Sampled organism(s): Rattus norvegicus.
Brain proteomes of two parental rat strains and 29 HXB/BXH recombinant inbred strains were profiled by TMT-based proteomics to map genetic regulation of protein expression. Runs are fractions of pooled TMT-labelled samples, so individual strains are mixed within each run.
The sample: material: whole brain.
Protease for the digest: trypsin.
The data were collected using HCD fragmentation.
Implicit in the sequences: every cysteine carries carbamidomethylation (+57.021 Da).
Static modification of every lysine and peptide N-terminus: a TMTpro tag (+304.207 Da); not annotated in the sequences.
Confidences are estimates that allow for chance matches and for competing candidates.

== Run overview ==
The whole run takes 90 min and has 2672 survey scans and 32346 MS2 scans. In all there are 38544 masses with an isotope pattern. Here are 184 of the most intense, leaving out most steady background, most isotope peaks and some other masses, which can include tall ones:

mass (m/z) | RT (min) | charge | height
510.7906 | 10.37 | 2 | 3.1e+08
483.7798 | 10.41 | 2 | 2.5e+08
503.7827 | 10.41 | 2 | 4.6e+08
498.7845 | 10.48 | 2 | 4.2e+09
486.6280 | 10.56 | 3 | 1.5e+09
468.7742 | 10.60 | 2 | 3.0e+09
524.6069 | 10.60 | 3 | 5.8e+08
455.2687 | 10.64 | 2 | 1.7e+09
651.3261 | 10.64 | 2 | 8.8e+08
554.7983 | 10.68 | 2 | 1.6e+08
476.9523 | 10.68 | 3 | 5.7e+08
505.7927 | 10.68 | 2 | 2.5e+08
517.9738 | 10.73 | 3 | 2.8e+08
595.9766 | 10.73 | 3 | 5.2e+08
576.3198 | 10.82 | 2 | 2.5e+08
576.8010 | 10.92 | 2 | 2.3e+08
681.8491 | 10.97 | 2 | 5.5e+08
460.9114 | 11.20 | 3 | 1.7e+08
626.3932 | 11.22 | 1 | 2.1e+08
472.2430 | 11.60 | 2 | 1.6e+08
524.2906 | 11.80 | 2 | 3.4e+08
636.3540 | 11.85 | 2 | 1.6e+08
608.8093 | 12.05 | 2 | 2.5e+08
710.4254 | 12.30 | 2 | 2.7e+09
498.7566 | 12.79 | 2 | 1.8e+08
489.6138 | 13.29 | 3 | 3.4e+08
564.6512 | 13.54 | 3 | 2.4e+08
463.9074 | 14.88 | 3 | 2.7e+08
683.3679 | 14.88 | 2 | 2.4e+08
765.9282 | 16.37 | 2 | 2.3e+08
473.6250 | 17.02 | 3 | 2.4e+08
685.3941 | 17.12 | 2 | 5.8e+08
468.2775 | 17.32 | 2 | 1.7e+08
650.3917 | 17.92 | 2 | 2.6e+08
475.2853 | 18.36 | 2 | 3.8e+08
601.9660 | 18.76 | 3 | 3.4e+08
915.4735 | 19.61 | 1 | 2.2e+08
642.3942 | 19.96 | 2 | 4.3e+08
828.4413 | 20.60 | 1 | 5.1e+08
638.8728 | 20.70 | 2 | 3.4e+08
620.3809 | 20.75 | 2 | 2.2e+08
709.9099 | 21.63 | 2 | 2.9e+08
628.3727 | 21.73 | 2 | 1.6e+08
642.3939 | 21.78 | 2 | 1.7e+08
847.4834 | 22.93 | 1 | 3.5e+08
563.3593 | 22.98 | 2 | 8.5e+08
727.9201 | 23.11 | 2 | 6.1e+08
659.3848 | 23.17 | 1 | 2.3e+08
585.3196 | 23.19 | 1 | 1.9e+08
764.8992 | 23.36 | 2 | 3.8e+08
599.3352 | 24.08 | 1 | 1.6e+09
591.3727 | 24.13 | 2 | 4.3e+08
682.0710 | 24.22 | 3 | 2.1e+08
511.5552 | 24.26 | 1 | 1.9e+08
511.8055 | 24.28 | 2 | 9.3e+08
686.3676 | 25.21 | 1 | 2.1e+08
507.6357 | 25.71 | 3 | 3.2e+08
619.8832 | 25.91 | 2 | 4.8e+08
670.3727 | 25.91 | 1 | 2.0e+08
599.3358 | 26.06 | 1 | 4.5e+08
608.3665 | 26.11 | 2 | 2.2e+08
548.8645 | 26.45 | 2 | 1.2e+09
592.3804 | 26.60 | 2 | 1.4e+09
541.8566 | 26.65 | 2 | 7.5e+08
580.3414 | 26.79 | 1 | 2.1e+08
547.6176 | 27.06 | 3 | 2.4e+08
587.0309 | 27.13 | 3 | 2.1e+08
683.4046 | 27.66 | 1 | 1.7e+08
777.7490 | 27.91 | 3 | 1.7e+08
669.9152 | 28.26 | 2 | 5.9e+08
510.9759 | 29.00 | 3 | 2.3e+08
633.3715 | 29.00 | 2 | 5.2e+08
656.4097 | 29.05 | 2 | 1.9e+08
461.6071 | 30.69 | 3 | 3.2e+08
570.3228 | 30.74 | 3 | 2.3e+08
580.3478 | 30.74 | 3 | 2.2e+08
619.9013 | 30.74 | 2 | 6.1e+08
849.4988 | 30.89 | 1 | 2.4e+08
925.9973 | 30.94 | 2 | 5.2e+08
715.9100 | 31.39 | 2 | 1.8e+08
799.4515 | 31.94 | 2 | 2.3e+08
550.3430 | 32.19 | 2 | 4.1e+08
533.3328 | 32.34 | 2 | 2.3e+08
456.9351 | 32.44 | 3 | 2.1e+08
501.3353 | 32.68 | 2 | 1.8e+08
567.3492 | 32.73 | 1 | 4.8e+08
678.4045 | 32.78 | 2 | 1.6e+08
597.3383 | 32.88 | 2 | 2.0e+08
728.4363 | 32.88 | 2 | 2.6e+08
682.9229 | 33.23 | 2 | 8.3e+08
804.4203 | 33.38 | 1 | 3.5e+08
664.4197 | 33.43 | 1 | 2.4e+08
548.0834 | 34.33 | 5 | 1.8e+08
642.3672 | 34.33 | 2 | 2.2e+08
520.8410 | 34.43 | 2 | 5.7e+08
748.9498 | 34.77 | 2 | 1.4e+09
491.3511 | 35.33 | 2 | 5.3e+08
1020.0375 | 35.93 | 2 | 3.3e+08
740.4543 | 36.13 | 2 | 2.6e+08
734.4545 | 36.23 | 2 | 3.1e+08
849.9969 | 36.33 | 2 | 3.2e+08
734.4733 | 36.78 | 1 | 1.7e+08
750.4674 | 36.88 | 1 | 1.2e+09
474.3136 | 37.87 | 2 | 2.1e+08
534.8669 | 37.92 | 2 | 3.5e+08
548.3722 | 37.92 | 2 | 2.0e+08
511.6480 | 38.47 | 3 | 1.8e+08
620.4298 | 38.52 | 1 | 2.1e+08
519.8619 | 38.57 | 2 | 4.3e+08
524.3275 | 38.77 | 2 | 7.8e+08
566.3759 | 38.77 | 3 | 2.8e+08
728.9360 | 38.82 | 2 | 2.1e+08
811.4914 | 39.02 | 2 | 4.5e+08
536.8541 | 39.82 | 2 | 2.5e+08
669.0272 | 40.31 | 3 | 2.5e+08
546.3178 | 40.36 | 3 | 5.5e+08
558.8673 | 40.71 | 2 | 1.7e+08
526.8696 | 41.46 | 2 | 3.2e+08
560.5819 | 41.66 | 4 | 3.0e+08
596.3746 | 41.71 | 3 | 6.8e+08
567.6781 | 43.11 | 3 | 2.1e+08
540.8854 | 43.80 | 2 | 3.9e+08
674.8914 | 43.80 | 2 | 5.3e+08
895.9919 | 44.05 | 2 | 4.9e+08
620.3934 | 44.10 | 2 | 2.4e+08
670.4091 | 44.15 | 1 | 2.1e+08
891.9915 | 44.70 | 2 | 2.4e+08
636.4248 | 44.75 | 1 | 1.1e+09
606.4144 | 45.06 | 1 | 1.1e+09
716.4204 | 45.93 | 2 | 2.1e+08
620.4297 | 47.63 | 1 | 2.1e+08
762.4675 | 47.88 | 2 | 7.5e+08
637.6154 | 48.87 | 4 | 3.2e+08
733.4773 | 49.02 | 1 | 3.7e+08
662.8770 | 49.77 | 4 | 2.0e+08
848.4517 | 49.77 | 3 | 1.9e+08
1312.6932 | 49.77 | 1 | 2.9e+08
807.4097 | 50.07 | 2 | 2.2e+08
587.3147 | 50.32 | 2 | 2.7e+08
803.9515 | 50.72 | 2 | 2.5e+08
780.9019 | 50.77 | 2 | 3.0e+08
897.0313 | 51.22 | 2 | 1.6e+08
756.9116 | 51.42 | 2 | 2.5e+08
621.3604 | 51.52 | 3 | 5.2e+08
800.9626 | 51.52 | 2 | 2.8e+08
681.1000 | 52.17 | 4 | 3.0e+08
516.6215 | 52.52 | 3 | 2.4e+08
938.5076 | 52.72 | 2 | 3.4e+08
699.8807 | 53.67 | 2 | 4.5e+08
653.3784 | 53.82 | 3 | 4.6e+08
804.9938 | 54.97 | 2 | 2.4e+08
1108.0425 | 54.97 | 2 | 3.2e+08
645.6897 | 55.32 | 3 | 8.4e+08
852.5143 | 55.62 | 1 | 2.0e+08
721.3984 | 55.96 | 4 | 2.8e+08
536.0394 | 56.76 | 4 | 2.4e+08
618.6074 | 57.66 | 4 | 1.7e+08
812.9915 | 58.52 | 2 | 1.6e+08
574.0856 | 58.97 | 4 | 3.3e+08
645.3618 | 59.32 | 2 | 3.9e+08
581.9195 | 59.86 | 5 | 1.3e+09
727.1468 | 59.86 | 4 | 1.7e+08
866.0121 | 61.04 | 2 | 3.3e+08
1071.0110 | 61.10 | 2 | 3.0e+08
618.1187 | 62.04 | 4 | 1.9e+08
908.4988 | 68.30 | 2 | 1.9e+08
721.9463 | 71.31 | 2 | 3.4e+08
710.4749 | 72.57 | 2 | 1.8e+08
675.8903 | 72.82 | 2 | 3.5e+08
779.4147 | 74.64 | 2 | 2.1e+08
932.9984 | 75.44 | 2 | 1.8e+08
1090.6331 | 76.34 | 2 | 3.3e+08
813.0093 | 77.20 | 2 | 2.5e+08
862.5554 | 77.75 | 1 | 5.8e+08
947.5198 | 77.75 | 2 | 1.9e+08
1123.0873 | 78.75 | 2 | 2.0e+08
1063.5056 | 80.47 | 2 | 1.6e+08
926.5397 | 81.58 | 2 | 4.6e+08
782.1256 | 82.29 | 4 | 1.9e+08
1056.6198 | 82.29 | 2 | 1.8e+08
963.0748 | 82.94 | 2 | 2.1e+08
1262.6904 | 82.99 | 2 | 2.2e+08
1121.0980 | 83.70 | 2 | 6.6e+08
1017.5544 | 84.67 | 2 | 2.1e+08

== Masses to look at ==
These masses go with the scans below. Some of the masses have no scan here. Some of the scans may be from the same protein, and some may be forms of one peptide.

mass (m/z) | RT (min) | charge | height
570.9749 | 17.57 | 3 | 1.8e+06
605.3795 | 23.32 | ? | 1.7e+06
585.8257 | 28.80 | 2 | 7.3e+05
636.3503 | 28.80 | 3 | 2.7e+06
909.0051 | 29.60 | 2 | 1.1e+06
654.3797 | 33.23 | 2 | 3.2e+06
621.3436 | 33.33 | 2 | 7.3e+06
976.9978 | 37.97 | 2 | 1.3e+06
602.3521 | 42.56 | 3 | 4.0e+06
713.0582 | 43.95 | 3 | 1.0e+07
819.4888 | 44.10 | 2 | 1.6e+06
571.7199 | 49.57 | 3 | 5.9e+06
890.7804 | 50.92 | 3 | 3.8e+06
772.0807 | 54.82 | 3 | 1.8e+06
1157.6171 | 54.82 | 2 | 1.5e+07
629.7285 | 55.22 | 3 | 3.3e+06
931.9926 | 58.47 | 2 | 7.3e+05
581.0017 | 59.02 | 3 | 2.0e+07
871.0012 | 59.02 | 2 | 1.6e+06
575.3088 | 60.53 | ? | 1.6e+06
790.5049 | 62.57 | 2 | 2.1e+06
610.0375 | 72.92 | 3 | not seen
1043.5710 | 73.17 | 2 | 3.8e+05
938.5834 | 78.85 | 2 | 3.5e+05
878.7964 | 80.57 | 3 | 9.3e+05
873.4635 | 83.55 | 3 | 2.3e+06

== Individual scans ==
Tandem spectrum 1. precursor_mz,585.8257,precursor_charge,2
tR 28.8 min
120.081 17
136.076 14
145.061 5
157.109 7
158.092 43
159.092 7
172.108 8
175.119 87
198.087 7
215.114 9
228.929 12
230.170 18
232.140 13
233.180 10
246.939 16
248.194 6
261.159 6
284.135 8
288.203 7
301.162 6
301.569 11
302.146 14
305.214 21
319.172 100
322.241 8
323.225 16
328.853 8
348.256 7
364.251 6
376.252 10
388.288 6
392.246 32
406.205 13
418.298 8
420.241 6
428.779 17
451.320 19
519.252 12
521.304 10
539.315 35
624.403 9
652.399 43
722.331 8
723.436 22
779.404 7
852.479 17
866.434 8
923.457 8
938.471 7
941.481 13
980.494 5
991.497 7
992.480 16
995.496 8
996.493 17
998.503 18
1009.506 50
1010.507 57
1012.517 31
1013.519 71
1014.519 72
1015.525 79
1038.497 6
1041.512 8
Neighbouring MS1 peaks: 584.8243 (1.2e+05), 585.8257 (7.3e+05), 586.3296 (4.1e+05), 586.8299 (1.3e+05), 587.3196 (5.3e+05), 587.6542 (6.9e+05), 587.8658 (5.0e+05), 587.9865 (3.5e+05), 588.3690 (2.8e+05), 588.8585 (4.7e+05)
Likeliest peptide: SFLAESGR (confidence 99%)
From: Mitoguardin 1 (Miga1, A0A0G2K2T2)
Marked peaks:
ion	m/z
y1	175.12
y2	232.14
y3	319.17
y5	519.25
y7	779.40
b1	392.25
b2	539.32
b3	652.40
b4	723.44
b5	852.48
y1-H2O	157.11
y1-NH3	158.09
y2-NH3	215.11
y3-H2O	301.16
y3-NH3	302.15
b2-H2O	521.30
a1	364.25
a3	624.40
imm F	120.08
cleaved tag	305.21

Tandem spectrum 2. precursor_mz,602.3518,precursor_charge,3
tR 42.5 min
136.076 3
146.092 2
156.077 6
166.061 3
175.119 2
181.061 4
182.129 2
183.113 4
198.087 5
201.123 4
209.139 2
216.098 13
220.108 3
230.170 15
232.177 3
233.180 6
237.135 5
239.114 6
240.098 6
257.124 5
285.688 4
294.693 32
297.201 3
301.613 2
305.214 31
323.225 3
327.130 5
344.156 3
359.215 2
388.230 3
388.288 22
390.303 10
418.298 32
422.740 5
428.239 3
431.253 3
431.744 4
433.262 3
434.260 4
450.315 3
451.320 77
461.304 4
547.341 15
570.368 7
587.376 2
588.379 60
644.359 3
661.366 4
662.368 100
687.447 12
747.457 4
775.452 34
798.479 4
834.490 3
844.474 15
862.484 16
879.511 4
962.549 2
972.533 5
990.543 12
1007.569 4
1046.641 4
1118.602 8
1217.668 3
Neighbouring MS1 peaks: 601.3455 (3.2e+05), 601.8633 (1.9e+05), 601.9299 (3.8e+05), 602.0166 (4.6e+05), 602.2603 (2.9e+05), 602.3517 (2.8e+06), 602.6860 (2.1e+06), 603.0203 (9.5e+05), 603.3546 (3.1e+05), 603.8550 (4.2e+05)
Likeliest peptide: IEDLSQQVHK (confidence 99%)
From: NAC alpha domain containing (Nacad, A0ABK0L8A8)
Marked peaks:
ion	m/z
y1	451.32
y2	588.38
y2++	294.69
y3	687.45
b1	418.30
b2	547.34
b3	662.37
b4	775.45
b5	862.48
b6	990.54
b7	1118.60
b8	1217.67
y2-H2O	570.37
y4-NH3	798.48
b3-H2O	644.36
b5-H2O	844.47
b6-H2O	972.53
a1	390.30
a4	747.46
a5	834.49
a6	962.55
internal-LS-H2O	183.11
internal-SQ-H2O	198.09
internal-LS	201.12
internal-VH-CO	209.14
internal-SQ	216.10
internal-VH	237.14
internal-QQ	257.12
internal-SQQ	344.16
cleaved tag	305.21

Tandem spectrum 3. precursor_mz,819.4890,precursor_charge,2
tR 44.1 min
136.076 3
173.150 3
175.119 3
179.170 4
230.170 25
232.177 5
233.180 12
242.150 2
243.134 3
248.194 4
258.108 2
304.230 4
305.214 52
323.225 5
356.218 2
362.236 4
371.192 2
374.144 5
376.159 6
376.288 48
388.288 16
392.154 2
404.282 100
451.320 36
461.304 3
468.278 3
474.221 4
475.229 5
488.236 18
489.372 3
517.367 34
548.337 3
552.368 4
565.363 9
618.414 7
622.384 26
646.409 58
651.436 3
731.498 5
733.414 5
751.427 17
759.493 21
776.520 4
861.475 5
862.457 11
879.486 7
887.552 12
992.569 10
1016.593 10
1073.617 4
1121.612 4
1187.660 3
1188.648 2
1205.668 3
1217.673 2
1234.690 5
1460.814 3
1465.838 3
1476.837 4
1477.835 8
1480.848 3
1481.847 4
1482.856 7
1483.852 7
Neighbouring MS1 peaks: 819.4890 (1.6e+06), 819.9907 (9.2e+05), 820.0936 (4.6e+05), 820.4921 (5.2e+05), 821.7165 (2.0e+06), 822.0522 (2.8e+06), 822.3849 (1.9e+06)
Likeliest peptide: VIEIQEGNK (confidence 99%)
From: Sodium channel protein type 3 subunit alpha (Scn3a, P08104)
Marked peaks:
ion	m/z
y1	451.32
y2	565.36
y3	622.38
y4	751.43
y5	879.49
y6	992.57
y7	1121.61
y8	1234.69
b1	404.28
b2	517.37
b3	646.41
b4	759.49
b5	887.55
b6	1016.59
b7	1073.62
b8	1187.66
y2-NH3	548.34
y4-H2O	733.41
y5-H2O	861.48
y5-NH3	862.46
y8-NH3	1217.67
a1	376.29
a2	489.37
a3	618.41
a4	731.50
internal-IQ	242.15
internal-IE	243.13
internal-QE	258.11
internal-IEI	356.22
internal-EIQ	371.19
cleaved tag	305.21

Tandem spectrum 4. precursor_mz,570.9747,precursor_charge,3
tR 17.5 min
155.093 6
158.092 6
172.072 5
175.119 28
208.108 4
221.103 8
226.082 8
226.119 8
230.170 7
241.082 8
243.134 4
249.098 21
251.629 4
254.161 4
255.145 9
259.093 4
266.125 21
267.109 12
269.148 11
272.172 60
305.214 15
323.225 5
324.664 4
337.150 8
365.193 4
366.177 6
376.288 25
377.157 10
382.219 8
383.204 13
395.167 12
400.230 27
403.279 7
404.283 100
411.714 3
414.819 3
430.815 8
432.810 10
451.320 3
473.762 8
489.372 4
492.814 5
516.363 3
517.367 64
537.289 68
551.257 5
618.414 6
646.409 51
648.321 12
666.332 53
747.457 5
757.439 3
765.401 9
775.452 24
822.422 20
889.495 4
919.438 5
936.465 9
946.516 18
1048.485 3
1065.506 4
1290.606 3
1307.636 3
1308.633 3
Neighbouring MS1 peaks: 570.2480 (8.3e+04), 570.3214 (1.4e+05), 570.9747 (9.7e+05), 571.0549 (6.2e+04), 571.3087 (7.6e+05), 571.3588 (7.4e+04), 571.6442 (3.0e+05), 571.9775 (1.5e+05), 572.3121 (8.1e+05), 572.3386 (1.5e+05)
Likeliest peptide: VLEENGVEHQPR (confidence 99%)
From: Oxysterol-binding protein (Osbpl3, D3ZHZ3)
Marked peaks:
ion	m/z
y1	175.12
y2	272.17
y3	400.23
y4	537.29
y4++	269.15
y5	666.33
y6	765.40
y6++	383.20
y7	822.42
y7++	411.71
y8	936.47
y9	1065.51
y11	1307.64
b1	404.28
b2	517.37
b3	646.41
b4	775.45
b5	889.50
b6	946.52
y1-NH3	158.09
y2-H2O	254.16
y2-NH3	255.15
y3-H2O	382.22
y5-H2O	648.32
y5-H2O++	324.66
y8-NH3	919.44
y9-NH3	1048.49
y11-NH3	1290.61
b4-H2O	757.44
a1	376.29
a2	489.37
a3	618.41
a4	747.46
internal-NG	172.07
internal-QP	226.12
internal-EE-H2O	241.08
internal-LE	243.13
internal-EH-H2O	249.10
internal-EE	259.09
internal-HQ	266.13
internal-EH	267.11
internal-VEH	366.18
internal-EHQ-H2O	377.16
internal-EHQ	395.17
cleaved tag	305.21
y11 isotope	1308.63

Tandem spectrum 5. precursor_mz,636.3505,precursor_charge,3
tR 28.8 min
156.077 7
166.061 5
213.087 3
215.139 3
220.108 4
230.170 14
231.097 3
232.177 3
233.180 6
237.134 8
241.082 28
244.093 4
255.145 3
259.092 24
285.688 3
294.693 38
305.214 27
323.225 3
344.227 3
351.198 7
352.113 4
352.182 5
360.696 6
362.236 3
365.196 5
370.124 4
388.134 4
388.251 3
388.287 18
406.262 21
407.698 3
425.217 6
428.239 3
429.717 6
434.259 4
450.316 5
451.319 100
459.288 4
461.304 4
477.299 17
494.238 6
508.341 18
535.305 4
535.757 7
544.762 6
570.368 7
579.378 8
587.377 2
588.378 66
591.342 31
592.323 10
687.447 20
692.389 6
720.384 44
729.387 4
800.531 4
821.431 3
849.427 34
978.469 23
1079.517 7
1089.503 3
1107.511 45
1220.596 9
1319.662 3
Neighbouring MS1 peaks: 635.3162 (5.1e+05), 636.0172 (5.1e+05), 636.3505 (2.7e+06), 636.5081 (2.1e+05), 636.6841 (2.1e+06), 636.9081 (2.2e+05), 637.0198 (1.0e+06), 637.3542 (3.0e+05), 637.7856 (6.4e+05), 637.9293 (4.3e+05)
Likeliest peptide: TANEEEEIVHK (confidence 99%)
From: Protein-lysine N-trimethyltransferase SMYD5 (Smyd5, D3ZII8)
Marked peaks:
ion	m/z
y1	451.32
y2	588.38
y2++	294.69
y3	687.45
y3++	344.23
y4	800.53
b1	406.26
b2	477.30
b3	591.34
b4	720.38
b5	849.43
b6	978.47
b7	1107.51
b8	1220.60
b9	1319.66
y2-H2O	570.37
b2-H2O	459.29
b7-H2O	1089.50
a4	692.39
a5	821.43
a7	1079.52
internal-EE-CO	231.10
internal-VH	237.13
internal-EE-H2O	241.08
internal-NE	244.09
internal-EE	259.09
internal-EEE-H2O	370.12
internal-EEE	388.13
cleaved tag	305.21

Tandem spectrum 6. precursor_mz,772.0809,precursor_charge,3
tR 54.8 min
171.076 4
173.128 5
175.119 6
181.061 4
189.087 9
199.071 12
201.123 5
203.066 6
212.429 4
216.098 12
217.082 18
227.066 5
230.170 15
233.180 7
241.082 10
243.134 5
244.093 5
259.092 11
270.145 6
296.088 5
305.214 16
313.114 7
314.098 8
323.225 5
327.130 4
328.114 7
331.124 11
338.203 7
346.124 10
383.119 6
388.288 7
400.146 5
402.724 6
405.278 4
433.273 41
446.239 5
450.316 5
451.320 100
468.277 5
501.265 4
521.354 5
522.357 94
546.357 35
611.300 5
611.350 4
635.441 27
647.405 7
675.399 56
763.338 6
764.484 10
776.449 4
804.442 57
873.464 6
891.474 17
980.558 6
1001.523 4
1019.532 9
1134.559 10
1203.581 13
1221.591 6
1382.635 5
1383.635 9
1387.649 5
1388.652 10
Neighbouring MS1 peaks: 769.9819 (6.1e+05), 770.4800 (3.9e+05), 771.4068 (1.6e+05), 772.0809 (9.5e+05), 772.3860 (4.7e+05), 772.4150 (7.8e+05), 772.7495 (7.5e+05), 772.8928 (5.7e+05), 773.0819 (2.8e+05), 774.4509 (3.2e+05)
Likeliest peptide: QLEESQDSLSEELAK (confidence 99%)
From: Kinesin heavy chain isoform 5C (Kif5c, P56536)
Marked peaks:
ion	m/z
y1	451.32
y2	522.36
y3	635.44
y4	764.48
y6	980.56
b1	433.27
b2	546.36
b3	675.40
b4	804.44
b5	891.47
b6	1019.53
b7	1134.56
b8	1221.59
b5-H2O	873.46
b6-H2O	1001.52
b8-H2O	1203.58
a1	405.28
a3	647.41
a4	776.45
internal-SL-CO	173.13
internal-ES-CO	189.09
internal-ES-H2O	199.07
internal-SL	201.12
internal-DS	203.07
internal-SQ	216.10
internal-ES	217.08
internal-EE-H2O	241.08
internal-LE	243.13
internal-QD	244.09
internal-EE	259.09
internal-SQD-H2O	313.11
internal-EES-H2O	328.11
internal-SQD	331.12
internal-EES	346.12
cleaved tag	305.21

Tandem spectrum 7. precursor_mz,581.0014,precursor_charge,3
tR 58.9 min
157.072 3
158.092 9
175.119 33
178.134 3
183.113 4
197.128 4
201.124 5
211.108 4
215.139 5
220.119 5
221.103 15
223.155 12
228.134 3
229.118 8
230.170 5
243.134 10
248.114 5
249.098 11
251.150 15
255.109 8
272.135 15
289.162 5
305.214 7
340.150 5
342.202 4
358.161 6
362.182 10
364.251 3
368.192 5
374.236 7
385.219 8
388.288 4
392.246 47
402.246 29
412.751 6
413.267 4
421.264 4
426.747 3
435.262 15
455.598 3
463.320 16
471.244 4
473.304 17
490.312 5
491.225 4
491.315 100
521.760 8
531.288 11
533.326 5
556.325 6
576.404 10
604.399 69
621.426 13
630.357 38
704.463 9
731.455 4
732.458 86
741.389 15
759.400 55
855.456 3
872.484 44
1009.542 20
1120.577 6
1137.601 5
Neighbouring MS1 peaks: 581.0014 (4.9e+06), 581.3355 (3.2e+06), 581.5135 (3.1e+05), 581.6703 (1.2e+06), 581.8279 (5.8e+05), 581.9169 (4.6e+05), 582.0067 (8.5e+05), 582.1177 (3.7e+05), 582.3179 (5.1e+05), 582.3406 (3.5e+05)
Likeliest peptide: SVIQHLEVELNR (confidence 99%)
From: Kinesin heavy chain isoform 5C (Kif5c, P56536)
Marked peaks:
ion	m/z
y1	175.12
y2	289.16
y3	402.25
y4	531.29
y5	630.36
y6	759.40
y7	872.48
y8	1009.54
y9	1137.60
b1	392.25
b2	491.32
b3	604.40
b4	732.46
b5++	435.26
b7++	556.33
y1-NH3	158.09
y2-NH3	272.14
y3-NH3	385.22
y6-H2O	741.39
y7-NH3	855.46
y9-NH3	1120.58
b2-H2O	473.30
b5-NH3++	426.75
a1	364.25
a2	463.32
a3	576.40
a4	704.46
internal-EV-CO	201.12
internal-EV-H2O	211.11
internal-LE-CO	215.14
internal-HL-CO	223.16
internal-LN	228.13
internal-EV	229.12
internal-LE	243.13
internal-HL	251.15
internal-EVE-H2O	340.15
internal-LEV	342.20
internal-EVE	358.16
internal-LEVE	471.24
cleaved tag	305.21

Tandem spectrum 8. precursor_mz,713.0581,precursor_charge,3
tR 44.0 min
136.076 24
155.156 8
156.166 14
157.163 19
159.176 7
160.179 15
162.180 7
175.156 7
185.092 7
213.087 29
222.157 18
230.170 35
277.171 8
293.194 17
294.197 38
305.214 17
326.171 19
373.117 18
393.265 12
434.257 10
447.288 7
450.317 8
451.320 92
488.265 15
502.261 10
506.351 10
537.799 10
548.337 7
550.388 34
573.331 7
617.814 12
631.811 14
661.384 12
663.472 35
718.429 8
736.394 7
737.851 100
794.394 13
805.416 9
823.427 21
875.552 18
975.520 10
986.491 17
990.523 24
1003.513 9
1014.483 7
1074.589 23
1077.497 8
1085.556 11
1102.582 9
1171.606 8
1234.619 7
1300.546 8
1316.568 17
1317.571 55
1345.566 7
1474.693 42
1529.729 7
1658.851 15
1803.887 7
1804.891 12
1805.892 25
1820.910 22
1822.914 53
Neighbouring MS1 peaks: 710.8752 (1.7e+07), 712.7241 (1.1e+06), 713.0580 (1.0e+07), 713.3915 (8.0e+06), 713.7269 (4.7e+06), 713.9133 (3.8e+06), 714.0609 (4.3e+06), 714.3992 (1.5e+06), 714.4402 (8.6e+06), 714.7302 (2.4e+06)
Likeliest peptide: ERYSYVCPDLVK (confidence 99%)
From: Actin-related protein 3 (Actr3, Q4V7C7)
Marked peaks:
ion	m/z
y1	451.32
y2	550.39
y3	663.47
y5	875.55
b1	434.26
b5	1003.51
b5++	502.26
b6	1102.58
b7++	631.81
b9	1474.69
b9++	737.85
b10++	794.39
b2-NH3	573.33
b3-NH3	736.39
b4-NH3	823.43
b5-NH3	986.49
b6-NH3	1085.56
a5	975.52
a6	1074.59
internal-PD-CO	185.09
internal-PD	213.09
internal-PDL	326.17
internal-CPD	373.12
imm Y	136.08
cleaved tag	305.21

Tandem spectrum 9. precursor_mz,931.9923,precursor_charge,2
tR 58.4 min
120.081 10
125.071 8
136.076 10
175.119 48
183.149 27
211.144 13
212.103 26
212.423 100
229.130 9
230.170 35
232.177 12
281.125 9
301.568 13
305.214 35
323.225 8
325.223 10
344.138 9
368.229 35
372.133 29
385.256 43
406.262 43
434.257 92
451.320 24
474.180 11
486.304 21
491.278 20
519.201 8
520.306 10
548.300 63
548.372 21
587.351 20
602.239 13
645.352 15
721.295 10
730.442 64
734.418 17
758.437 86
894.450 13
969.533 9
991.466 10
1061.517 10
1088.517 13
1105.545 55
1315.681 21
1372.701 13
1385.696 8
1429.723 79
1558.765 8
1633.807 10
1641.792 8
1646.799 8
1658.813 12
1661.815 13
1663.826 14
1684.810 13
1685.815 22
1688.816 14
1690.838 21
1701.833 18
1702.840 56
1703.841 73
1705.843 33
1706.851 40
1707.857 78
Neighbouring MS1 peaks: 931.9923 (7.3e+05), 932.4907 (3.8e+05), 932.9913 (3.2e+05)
Likeliest peptide: EGGPLPNCFTTPLR (confidence 99%)
From: A-kinase anchor protein 10, mitochondrial (Akap10, A0A8I6ABZ8)
Marked peaks:
ion	m/z
y1	175.12
y3	385.26
y4	486.30
y5	587.35
y6	734.42
y7	894.45
y9	1105.55
y11	1315.68
y12	1372.70
y13	1429.72
b1	434.26
b2	491.28
b3	548.30
b4	645.35
b5	758.44
b7	969.53
y3-NH3	368.23
y8-NH3	991.47
y9-NH3	1088.52
b12-NH3	1558.77
a1	406.26
a3	520.31
a5	730.44
internal-PL-CO	183.15
internal-PL	211.14
internal-PN	212.10
internal-PNC	372.13
internal-PNCF	519.20
internal-PNCFTT	721.30
imm F	120.08
cleaved tag	305.21

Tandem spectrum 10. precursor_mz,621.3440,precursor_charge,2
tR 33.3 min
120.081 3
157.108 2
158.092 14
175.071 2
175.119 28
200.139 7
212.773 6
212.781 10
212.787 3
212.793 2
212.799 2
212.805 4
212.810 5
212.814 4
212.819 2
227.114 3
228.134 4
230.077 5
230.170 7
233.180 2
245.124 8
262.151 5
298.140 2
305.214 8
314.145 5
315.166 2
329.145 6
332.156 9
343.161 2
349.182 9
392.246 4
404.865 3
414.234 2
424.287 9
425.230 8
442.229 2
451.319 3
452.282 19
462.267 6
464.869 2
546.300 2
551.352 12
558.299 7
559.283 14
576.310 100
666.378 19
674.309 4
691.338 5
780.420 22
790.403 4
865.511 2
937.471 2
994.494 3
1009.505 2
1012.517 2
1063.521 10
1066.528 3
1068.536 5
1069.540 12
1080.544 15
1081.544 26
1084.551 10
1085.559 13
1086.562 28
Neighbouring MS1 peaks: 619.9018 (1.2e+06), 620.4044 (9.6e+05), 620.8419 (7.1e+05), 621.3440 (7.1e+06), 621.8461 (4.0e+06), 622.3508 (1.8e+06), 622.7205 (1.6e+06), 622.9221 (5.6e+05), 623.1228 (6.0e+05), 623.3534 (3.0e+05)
Likeliest peptide: FVDNISSR (confidence 99%)
From: Small ribosomal subunit protein mS27 (Mrps27, D4A3E8)
Marked peaks:
ion	m/z
y1	175.12
y2	262.15
y3	349.18
y4	462.27
y5	576.31
y6	691.34
y7	790.40
b1	452.28
b2	551.35
b3	666.38
b4	780.42
y1-H2O	157.11
y1-NH3	158.09
y2-NH3	245.12
y3-NH3	332.16
y5-H2O	558.30
y5-NH3	559.28
y6-NH3	674.31
a1	424.29
internal-SS	175.07
internal-NI-CO	200.14
internal-NI	228.13
internal-DN	230.08
internal-NIS	315.17
internal-VDN	329.15
internal-DNI	343.16
internal-VDNI	442.23
imm F	120.08
cleaved tag	305.21

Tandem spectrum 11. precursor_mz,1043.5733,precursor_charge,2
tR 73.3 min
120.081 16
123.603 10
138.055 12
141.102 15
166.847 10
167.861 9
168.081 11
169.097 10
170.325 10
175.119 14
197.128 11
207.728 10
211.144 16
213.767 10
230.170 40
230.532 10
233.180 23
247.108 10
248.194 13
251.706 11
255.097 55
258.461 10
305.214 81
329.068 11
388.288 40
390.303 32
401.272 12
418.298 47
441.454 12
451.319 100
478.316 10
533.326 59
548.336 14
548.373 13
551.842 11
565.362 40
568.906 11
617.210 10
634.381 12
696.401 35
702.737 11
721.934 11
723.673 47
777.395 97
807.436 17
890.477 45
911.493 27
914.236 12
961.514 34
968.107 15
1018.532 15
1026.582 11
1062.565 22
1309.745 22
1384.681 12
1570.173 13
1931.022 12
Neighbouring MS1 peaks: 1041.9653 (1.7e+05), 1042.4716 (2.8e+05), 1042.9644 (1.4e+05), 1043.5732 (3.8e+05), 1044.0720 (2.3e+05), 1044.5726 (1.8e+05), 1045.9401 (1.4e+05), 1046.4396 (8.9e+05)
Likeliest peptide: LDEDLATLSQMNK (confidence 99%)
From: Rho guanine nucleotide exchange factor 17 (Arhgef17, A0A0G2JXT9)
Marked peaks:
ion	m/z
y1	451.32
y2	565.36
y3	696.40
y5	911.49
y9	1309.75
b1	418.30
b2	533.33
b4	777.40
b5	890.48
b6	961.51
b7	1062.57
y2-NH3	548.34
y4-NH3	807.44
a1	390.30
cleaved tag	305.21

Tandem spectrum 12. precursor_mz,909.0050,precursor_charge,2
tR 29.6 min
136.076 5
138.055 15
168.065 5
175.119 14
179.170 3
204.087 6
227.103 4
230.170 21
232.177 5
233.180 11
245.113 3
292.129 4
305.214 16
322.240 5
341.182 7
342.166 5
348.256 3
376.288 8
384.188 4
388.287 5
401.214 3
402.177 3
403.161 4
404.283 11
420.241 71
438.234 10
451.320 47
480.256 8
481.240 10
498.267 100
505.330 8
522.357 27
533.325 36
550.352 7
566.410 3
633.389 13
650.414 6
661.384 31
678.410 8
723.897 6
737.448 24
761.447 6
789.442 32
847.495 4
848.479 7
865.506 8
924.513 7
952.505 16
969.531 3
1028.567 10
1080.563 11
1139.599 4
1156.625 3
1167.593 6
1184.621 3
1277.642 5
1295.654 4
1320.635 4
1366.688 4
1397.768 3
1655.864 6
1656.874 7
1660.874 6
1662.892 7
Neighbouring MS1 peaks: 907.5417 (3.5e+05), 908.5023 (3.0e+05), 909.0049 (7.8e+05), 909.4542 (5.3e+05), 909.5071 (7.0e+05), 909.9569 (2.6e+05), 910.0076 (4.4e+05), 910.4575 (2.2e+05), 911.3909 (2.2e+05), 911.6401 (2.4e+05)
Likeliest peptide: DLQQYQSQAK (confidence 99%)
From: Vesicle-trafficking protein SEC22b (Sec22b, Q4KM74)
Marked peaks:
ion	m/z
y1	451.32
y2	522.36
y3	650.41
y4	737.45
y5	865.51
y6	1028.57
y7	1156.63
y9	1397.77
b1	420.24
b2	533.33
b3	661.38
b4	789.44
b5	952.51
b6	1080.56
b7	1167.59
b8	1295.65
b9	1366.69
y5-H2O	847.50
y5-NH3	848.48
y7-NH3	1139.60
b8-H2O	1277.64
a2	505.33
a3	633.39
a4	761.45
a5	924.51
internal-QY	292.13
imm Y	136.08
cleaved tag	305.21

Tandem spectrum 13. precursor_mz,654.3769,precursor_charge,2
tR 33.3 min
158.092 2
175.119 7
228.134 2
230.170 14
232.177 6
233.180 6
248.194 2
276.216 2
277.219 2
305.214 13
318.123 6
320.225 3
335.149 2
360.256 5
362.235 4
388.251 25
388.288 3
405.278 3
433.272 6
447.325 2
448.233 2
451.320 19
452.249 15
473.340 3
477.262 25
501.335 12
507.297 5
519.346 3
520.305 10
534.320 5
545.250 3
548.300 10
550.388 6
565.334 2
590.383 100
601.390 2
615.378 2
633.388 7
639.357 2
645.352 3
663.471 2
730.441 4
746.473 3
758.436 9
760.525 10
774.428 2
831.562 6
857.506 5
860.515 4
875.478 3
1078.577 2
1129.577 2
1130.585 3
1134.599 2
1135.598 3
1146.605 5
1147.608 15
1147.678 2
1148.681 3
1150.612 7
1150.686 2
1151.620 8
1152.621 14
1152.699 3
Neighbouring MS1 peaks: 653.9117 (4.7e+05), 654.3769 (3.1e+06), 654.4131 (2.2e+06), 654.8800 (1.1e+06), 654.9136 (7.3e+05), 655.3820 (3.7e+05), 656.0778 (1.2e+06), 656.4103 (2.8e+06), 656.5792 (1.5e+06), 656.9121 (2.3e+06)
Likeliest peptide: QTVINICR (confidence 90%)
From: Ral GTPase-activating protein subunit beta (Ralgapb, P86410)
Marked peaks:
ion	m/z
y1	175.12
y2	335.15
y3	448.23
y6	774.43
y7	875.48
b1	433.27
b2	534.32
b3	633.39
b4	746.47
b5	860.52
y1-NH3	158.09
y2-NH3	318.12
y4-NH3	545.25
b3-H2O	615.38
a1	405.28
cleaved tag	305.21

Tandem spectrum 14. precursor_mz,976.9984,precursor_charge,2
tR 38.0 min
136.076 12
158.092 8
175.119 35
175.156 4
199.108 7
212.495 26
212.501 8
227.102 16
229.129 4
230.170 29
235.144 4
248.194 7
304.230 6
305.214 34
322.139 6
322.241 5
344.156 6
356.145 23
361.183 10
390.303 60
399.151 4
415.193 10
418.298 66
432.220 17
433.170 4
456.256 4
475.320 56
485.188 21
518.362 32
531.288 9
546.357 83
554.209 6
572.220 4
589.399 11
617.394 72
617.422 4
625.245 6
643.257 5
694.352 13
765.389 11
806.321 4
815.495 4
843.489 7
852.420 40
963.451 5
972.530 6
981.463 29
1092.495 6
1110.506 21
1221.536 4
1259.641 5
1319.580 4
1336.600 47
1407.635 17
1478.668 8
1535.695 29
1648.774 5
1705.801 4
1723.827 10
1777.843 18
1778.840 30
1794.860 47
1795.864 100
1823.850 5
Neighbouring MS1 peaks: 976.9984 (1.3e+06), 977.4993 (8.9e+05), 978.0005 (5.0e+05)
Likeliest peptide: LGAAPEEESAYVAGER (confidence 99%)
From: NSFL1 cofactor p47 (Nsfl1c, O35987)
Marked peaks:
ion	m/z
y1	175.12
y3	361.18
y4	432.22
y5	531.29
y6	694.35
y7	765.39
y8	852.42
y9	981.46
y10	1110.51
y12	1336.60
y13	1407.64
y14	1478.67
y15	1535.70
b1	418.30
b2	475.32
b3	546.36
b4	617.39
b6	843.49
b7	972.53
b10	1259.64
y1-NH3	158.09
y3-NH3	344.16
y4-NH3	415.19
y9-H2O	963.45
y10-H2O	1092.50
y11-H2O	1221.54
y12-NH3	1319.58
a1	390.30
a3	518.36
a4	589.40
a6	815.50
internal-PE-CO	199.11
internal-PE	227.10
internal-SAY	322.14
internal-PEE	356.15
internal-PEEE	485.19
internal-PEEES	572.22
internal-PEEESA	643.26
imm Y	136.08
cleaved tag	305.21

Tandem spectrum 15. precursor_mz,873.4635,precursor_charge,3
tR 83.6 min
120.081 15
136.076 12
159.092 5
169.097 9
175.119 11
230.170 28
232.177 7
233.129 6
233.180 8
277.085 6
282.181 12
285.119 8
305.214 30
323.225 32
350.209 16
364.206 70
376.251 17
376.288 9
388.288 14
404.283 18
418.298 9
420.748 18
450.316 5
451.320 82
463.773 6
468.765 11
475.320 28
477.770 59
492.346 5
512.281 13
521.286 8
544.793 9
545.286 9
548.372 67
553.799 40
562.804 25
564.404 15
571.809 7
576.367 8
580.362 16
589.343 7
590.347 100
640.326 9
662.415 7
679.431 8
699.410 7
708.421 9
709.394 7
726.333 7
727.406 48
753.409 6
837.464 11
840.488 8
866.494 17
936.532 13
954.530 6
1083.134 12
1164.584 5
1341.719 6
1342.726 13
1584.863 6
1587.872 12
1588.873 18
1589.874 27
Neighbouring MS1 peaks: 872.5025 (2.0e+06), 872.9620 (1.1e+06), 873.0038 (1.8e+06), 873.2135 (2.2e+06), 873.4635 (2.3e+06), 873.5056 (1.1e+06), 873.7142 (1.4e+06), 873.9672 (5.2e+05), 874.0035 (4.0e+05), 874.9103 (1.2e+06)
Likeliest peptide: GITWGEETLMEYLENPK (confidence 90%)
From: Cytochrome c (CYCS, P62894, Bos taurus), a common contaminant
Marked peaks:
ion	m/z
y1	451.32
y2	548.37
y3	662.42
b2	475.32
b3	576.37
imm Y	136.08
imm W	159.09
cleaved tag	305.21

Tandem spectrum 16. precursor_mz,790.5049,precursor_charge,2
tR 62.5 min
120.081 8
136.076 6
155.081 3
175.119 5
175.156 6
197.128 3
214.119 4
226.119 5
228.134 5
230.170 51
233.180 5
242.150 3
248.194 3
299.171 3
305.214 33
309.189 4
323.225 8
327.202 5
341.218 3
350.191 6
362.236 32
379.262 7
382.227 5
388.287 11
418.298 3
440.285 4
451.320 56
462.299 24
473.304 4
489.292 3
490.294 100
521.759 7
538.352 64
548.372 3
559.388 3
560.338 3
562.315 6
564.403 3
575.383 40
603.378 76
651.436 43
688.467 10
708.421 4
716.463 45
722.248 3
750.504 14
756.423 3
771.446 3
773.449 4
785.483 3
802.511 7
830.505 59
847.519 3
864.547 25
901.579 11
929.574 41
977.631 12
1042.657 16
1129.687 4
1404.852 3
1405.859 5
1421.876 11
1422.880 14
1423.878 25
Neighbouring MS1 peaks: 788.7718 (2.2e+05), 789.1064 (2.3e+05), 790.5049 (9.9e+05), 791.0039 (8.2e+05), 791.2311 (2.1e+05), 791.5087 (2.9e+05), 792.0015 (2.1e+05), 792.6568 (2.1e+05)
Likeliest peptide: GQIINVLSK (confidence 99%)
From: Intersectin-1 (Itsn1, Q9WVE9)
Marked peaks:
ion	m/z
y1	451.32
y2	538.35
y3	651.44
y4	750.50
y5	864.55
y6	977.63
b1	362.24
b2	490.29
b3	603.38
b4	716.46
b5	830.51
b6	929.57
b7	1042.66
b8	1129.69
y5-NH3	847.52
a2	462.30
a3	575.38
a4	688.47
a5	802.51
a6	901.58
internal-NV	214.12
internal-IN	228.13
internal-QI	242.15
internal-INV	327.20
internal-IIN	341.22
internal-IINV	440.29
cleaved tag	305.21

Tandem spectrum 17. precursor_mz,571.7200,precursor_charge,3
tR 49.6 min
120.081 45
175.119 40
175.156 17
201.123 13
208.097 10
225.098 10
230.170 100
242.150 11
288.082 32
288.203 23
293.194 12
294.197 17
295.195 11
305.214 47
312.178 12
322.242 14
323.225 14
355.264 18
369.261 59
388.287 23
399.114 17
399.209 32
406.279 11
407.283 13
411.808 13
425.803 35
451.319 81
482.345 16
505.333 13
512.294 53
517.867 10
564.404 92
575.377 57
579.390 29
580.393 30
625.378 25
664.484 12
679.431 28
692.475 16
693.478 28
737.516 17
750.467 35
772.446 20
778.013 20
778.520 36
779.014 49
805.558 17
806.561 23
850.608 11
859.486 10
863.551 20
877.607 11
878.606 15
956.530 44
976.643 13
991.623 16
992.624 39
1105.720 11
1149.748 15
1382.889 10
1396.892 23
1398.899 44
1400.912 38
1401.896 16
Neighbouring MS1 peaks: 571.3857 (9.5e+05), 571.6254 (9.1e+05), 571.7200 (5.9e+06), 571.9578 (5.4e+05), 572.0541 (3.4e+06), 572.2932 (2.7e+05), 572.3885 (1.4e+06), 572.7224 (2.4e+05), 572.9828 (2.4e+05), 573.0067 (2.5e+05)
Likeliest peptide: KIIADIK (confidence 45%); KLIADLK (confidence 45%)
Leucine and isoleucine cannot be told apart here.
From: Sperm associated antigen 16 (Spag16, A0A0G2K9K6)
Marked peaks for the first candidate:
ion	m/z
y1	451.32
y2	564.40
y3	679.43
y4	750.47
y5	863.55
y6	976.64
b1	737.52
b1++	369.26
b2	850.61
b2++	425.80
b3++	482.35
b4++	517.87
b5	1149.75
b5++	575.38
cleaved tag	305.21

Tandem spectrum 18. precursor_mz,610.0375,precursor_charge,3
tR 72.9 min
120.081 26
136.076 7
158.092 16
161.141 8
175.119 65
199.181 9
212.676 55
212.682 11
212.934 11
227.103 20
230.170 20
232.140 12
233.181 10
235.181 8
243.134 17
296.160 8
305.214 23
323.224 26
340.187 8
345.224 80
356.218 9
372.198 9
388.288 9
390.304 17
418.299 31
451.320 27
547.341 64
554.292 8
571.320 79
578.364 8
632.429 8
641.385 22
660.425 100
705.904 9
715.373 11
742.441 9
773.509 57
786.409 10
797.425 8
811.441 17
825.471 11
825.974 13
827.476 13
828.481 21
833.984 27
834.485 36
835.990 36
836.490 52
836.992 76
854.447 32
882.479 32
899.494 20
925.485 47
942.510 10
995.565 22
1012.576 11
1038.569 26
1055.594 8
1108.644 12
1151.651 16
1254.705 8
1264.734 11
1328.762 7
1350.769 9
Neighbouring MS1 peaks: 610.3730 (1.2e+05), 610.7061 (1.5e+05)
Likeliest peptide: LELLLAGSRPELGR (confidence 99%)
From: Laforin (Epm2a, Q91XQ2)
Marked peaks:
ion	m/z
y1	175.12
y2	232.14
y3	345.22
y5	571.32
y9	942.51
y10	1055.59
y12++	641.39
y13++	705.90
b1	418.30
b2	547.34
b3	660.43
b4	773.51
b11++	742.44
y1-NH3	158.09
y5-NH3	554.29
y7-NH3	797.43
y8-NH3	854.45
y9-NH3	925.49
y10-NH3	1038.57
y11-NH3	1151.65
y12-NH3	1264.73
a1	390.30
a3	632.43
internal-PE	227.10
internal-EL	243.13
internal-PEL	340.19
internal-ELL	356.22
internal-AGSR	372.20
cleaved tag	305.21

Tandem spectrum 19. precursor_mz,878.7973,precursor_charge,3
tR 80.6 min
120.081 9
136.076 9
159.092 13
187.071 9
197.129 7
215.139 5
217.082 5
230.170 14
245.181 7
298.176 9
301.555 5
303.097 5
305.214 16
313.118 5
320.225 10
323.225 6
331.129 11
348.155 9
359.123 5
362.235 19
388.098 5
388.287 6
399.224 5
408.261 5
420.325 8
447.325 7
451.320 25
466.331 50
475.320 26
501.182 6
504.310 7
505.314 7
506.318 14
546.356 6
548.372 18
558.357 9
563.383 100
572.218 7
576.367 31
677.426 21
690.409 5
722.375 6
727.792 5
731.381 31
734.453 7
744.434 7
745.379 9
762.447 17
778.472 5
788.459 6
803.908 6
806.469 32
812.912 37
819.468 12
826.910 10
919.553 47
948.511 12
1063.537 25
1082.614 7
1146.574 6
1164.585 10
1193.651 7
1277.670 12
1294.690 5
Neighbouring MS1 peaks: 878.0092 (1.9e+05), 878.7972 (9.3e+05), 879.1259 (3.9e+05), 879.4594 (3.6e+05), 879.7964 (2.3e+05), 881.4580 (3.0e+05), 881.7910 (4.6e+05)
Against scan 15, this peptide measures about 16.00 Da heavier. Recurring here: scan 15's b2, b3, y1 and y2.
Likeliest peptide: GITWGEETLM(+15.99)EYLENPK (confidence 90%)
From: Cytochrome c (CYCS, P62894, Bos taurus), a common contaminant
Marked peaks:
ion	m/z
y1	451.32
y2	548.37
b1	362.24
b2	475.32
b3	576.37
b4	762.45
b5	819.47
b6	948.51
b3-H2O	558.36
b4-H2O	744.43
a2	447.33
a4	734.45
imm Y	136.08
imm W	159.09
cleaved tag	305.21

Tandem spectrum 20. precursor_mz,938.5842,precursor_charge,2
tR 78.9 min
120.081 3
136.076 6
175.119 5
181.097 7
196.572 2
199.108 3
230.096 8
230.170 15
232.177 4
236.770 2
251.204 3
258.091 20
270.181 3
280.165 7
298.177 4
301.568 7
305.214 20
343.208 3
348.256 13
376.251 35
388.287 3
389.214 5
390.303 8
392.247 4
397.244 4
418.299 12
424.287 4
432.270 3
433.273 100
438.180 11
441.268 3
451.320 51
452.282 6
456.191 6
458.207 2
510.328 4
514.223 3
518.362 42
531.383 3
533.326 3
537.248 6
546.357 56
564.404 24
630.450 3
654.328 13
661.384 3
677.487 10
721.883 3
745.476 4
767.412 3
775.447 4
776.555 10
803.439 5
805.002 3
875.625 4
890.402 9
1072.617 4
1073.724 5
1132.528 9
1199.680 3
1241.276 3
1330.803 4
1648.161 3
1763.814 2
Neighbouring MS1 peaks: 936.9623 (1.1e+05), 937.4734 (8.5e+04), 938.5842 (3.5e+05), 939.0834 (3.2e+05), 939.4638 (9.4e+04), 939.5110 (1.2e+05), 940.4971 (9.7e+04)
Likeliest peptide: AGIPCPTVVLLK (confidence 99%)
From: Serine/threonine-protein kinase RIO3 (Riok3, D3ZND9)
Marked peaks:
ion	m/z
y1	451.32
y2	564.40
y3	677.49
y4	776.56
y5	875.63
y7	1073.72
y9	1330.80
b1	376.25
b2	433.27
b3	546.36
b5	803.44
b9	1199.68
a1	348.26
a3	518.36
a5	775.45
internal-PT-H2O	181.10
internal-PT	199.11
internal-PC-CO	230.10
internal-PC	258.09
internal-PTV-H2O	280.17
internal-PTV	298.18
internal-PTVV	397.24
internal-PCPT	456.19
internal-CPTV	458.21
internal-PTVVL	510.33
internal-PCPTVV	654.33
cleaved tag	305.21

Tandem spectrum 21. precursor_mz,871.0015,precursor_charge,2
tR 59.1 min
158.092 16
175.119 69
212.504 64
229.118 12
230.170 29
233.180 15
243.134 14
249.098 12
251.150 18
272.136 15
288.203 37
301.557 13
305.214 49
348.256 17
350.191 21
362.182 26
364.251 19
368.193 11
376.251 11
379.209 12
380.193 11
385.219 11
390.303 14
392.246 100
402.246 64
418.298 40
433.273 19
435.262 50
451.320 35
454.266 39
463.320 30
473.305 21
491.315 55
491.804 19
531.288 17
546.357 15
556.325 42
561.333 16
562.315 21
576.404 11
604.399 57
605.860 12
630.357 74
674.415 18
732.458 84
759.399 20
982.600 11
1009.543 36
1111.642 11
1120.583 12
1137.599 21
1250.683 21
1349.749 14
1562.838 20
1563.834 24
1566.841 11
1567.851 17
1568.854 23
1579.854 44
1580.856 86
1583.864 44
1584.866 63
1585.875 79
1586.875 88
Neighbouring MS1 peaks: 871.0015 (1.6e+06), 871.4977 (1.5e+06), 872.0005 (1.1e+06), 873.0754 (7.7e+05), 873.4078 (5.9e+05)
The same neutral mass as scan 7, in a different charge state and at about the same time. Recurring here: scan 7's b7++, y1, y3, y4, y5, y6, y8 and y9.
Likeliest peptide: SVIQHLEVELNR (confidence 99%)
From: Kinesin heavy chain isoform 5C (Kif5c, P56536)
Marked peaks:
ion	m/z
y1	175.12
y3	402.25
y4	531.29
y5	630.36
y6	759.40
y8	1009.54
y9	1137.60
y10	1250.68
y11	1349.75
b1	392.25
b2	491.32
b3	604.40
b4	732.46
b6	982.60
b6++	491.80
b7	1111.64
b7++	556.33
b8++	605.86
y1-NH3	158.09
y2-NH3	272.14
y3-NH3	385.22
y9-NH3	1120.58
b2-H2O	473.31
a1	364.25
a2	463.32
a3	576.40
internal-EV	229.12
internal-LE	243.13
internal-HL	251.15
internal-HLE-H2O	362.18
internal-IQH	379.21
internal-HLE	380.19
cleaved tag	305.21

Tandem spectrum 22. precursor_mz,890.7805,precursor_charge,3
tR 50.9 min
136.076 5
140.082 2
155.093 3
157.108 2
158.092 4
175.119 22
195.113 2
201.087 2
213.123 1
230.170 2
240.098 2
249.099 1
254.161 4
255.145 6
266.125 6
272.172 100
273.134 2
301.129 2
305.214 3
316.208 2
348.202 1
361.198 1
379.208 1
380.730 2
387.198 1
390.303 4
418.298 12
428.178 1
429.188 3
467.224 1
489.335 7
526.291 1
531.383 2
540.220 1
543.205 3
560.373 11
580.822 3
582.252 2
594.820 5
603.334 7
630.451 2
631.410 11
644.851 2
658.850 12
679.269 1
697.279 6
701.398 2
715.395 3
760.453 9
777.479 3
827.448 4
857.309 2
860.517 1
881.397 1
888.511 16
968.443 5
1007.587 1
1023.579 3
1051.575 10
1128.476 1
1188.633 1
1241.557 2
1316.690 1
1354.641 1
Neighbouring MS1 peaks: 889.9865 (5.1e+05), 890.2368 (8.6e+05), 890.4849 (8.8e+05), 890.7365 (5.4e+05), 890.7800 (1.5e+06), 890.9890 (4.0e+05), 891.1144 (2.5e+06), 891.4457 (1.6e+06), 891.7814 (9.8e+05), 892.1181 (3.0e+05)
Likeliest peptide: LAAAEQYHQILCPGPSQDDPR (confidence 99%)
From: Protein-lysine N-trimethyltransferase SMYD5 (Smyd5, D3ZII8)
Marked peaks:
ion	m/z
y1	175.12
y2	272.17
y3	387.20
y9	968.44
y10	1128.48
y11	1241.56
y12	1354.64
b1	418.30
b2	489.34
b3	560.37
b4	631.41
b5	760.45
b6	888.51
b7	1051.58
b8	1188.63
b8++	594.82
b9	1316.69
b9++	658.85
b10++	715.40
y1-H2O	157.11
y1-NH3	158.09
y2-H2O	254.16
y2-NH3	255.15
a1	390.30
a6	860.52
a7	1023.58
internal-AE	201.09
internal-HQ	266.13
internal-YH-CO	273.13
internal-YH	301.13
internal-HQI	379.21
internal-PSQD	428.18
internal-QYH	429.19
internal-PGPSQ	467.22
internal-PSQDD	543.21
internal-PGPSQD	582.25
imm Y	136.08
cleaved tag	305.21

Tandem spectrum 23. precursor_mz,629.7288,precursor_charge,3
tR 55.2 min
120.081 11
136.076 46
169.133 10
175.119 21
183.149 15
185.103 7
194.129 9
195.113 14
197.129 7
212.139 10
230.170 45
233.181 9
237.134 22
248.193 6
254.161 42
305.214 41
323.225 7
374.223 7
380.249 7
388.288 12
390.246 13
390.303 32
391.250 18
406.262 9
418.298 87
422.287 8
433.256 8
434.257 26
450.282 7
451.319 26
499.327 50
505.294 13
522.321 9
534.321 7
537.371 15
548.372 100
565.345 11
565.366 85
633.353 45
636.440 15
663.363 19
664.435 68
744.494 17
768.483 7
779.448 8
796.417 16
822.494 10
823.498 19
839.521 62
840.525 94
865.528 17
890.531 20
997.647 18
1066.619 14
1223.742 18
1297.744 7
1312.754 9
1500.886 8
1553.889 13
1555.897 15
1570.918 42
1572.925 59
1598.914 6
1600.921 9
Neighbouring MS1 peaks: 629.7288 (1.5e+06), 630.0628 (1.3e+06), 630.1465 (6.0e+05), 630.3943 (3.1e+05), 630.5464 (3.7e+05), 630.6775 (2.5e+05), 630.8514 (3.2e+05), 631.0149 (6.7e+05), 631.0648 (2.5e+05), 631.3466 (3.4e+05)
Likeliest peptide: LFVPEPRPVPK (confidence 99%)
From: Ral GTPase-activating protein subunit beta (Ralgapb, P86410)
Marked peaks:
ion	m/z
y1	451.32
y2	548.37
y4	744.49
y6	997.65
y6++	499.33
y8	1223.74
b1	418.30
b2	565.37
b3	664.44
b5	890.53
a1	390.30
a2	537.37
a3	636.44
internal-PRPV	450.28
imm F	120.08
cleaved tag	305.21

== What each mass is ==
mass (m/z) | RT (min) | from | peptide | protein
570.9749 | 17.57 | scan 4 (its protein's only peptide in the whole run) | VLEENGVEHQPR | Osbpl3 (rests on one peptide)
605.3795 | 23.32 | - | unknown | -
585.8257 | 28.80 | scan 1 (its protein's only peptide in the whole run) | SFLAESGR | Miga1 (rests on one peptide)
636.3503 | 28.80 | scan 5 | TANEEEEIVHK | Smyd5
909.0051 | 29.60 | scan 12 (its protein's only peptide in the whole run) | DLQQYQSQAK | Sec22b (rests on one peptide)
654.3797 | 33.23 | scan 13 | QTVINICR | Ralgapb
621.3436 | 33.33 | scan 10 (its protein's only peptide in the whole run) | FVDNISSR | Mrps27 (rests on one peptide)
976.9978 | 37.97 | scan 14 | LGAAPEEESAYVAGER | Nsfl1c
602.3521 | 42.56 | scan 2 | IEDLSQQVHK | Nacad
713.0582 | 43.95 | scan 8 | ERYSYVCPDLVK | Actr3
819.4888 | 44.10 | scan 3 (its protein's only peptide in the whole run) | VIEIQEGNK | Scn3a (rests on one peptide)
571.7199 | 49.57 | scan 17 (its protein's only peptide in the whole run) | KIIADIK (I or L uncertain) | Spag16 (rests on one peptide)
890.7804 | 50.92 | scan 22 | LAAAEQYHQILCPGPSQDDPR | Smyd5
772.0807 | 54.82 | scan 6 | QLEESQDSLSEELAK | Kif5c
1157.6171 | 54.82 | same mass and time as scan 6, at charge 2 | QLEESQDSLSEELAK | Kif5c
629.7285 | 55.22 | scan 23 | LFVPEPRPVPK | Ralgapb
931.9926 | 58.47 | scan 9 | EGGPLPNCFTTPLR | Akap10
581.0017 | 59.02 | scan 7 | SVIQHLEVELNR | Kif5c
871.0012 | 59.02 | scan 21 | SVIQHLEVELNR | Kif5c
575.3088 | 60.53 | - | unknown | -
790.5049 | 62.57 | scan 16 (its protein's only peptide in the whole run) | GQIINVLSK | Itsn1 (rests on one peptide)
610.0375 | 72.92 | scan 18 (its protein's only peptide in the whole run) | LELLLAGSRPELGR | Epm2a (rests on one peptide)
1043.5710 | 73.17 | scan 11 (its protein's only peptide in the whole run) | LDEDLATLSQMNK | Arhgef17 (rests on one peptide)
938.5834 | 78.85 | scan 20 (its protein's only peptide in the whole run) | AGIPCPTVVLLK | Riok3 (rests on one peptide)
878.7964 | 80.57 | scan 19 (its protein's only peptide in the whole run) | GITWGEETLM(+15.99)EYLENPK | CYCS of Bos taurus, a contaminant (rests on one peptide)
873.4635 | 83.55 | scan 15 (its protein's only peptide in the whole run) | GITWGEETLMEYLENPK | CYCS of Bos taurus, a contaminant (rests on one peptide)

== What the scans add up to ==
- Scans 5 and 22: 2 peptides of Protein-lysine N-trimethyltransferase SMYD5 (Smyd5, D3ZII8). These scans cover residues 125-145 and 197-207 of its 417 residues.
- Scans 6, 7 and 21: 2 peptides of Kinesin heavy chain isoform 5C (Kif5c, P56536). These scans cover residues 358-369 and 655-669 of its 955 residues.
- Scans 13 and 23: 2 peptides of Ral GTPase-activating protein subunit beta (Ralgapb, P86410). These scans cover residues 993-1003 and 1426-1433 of its 1484 residues.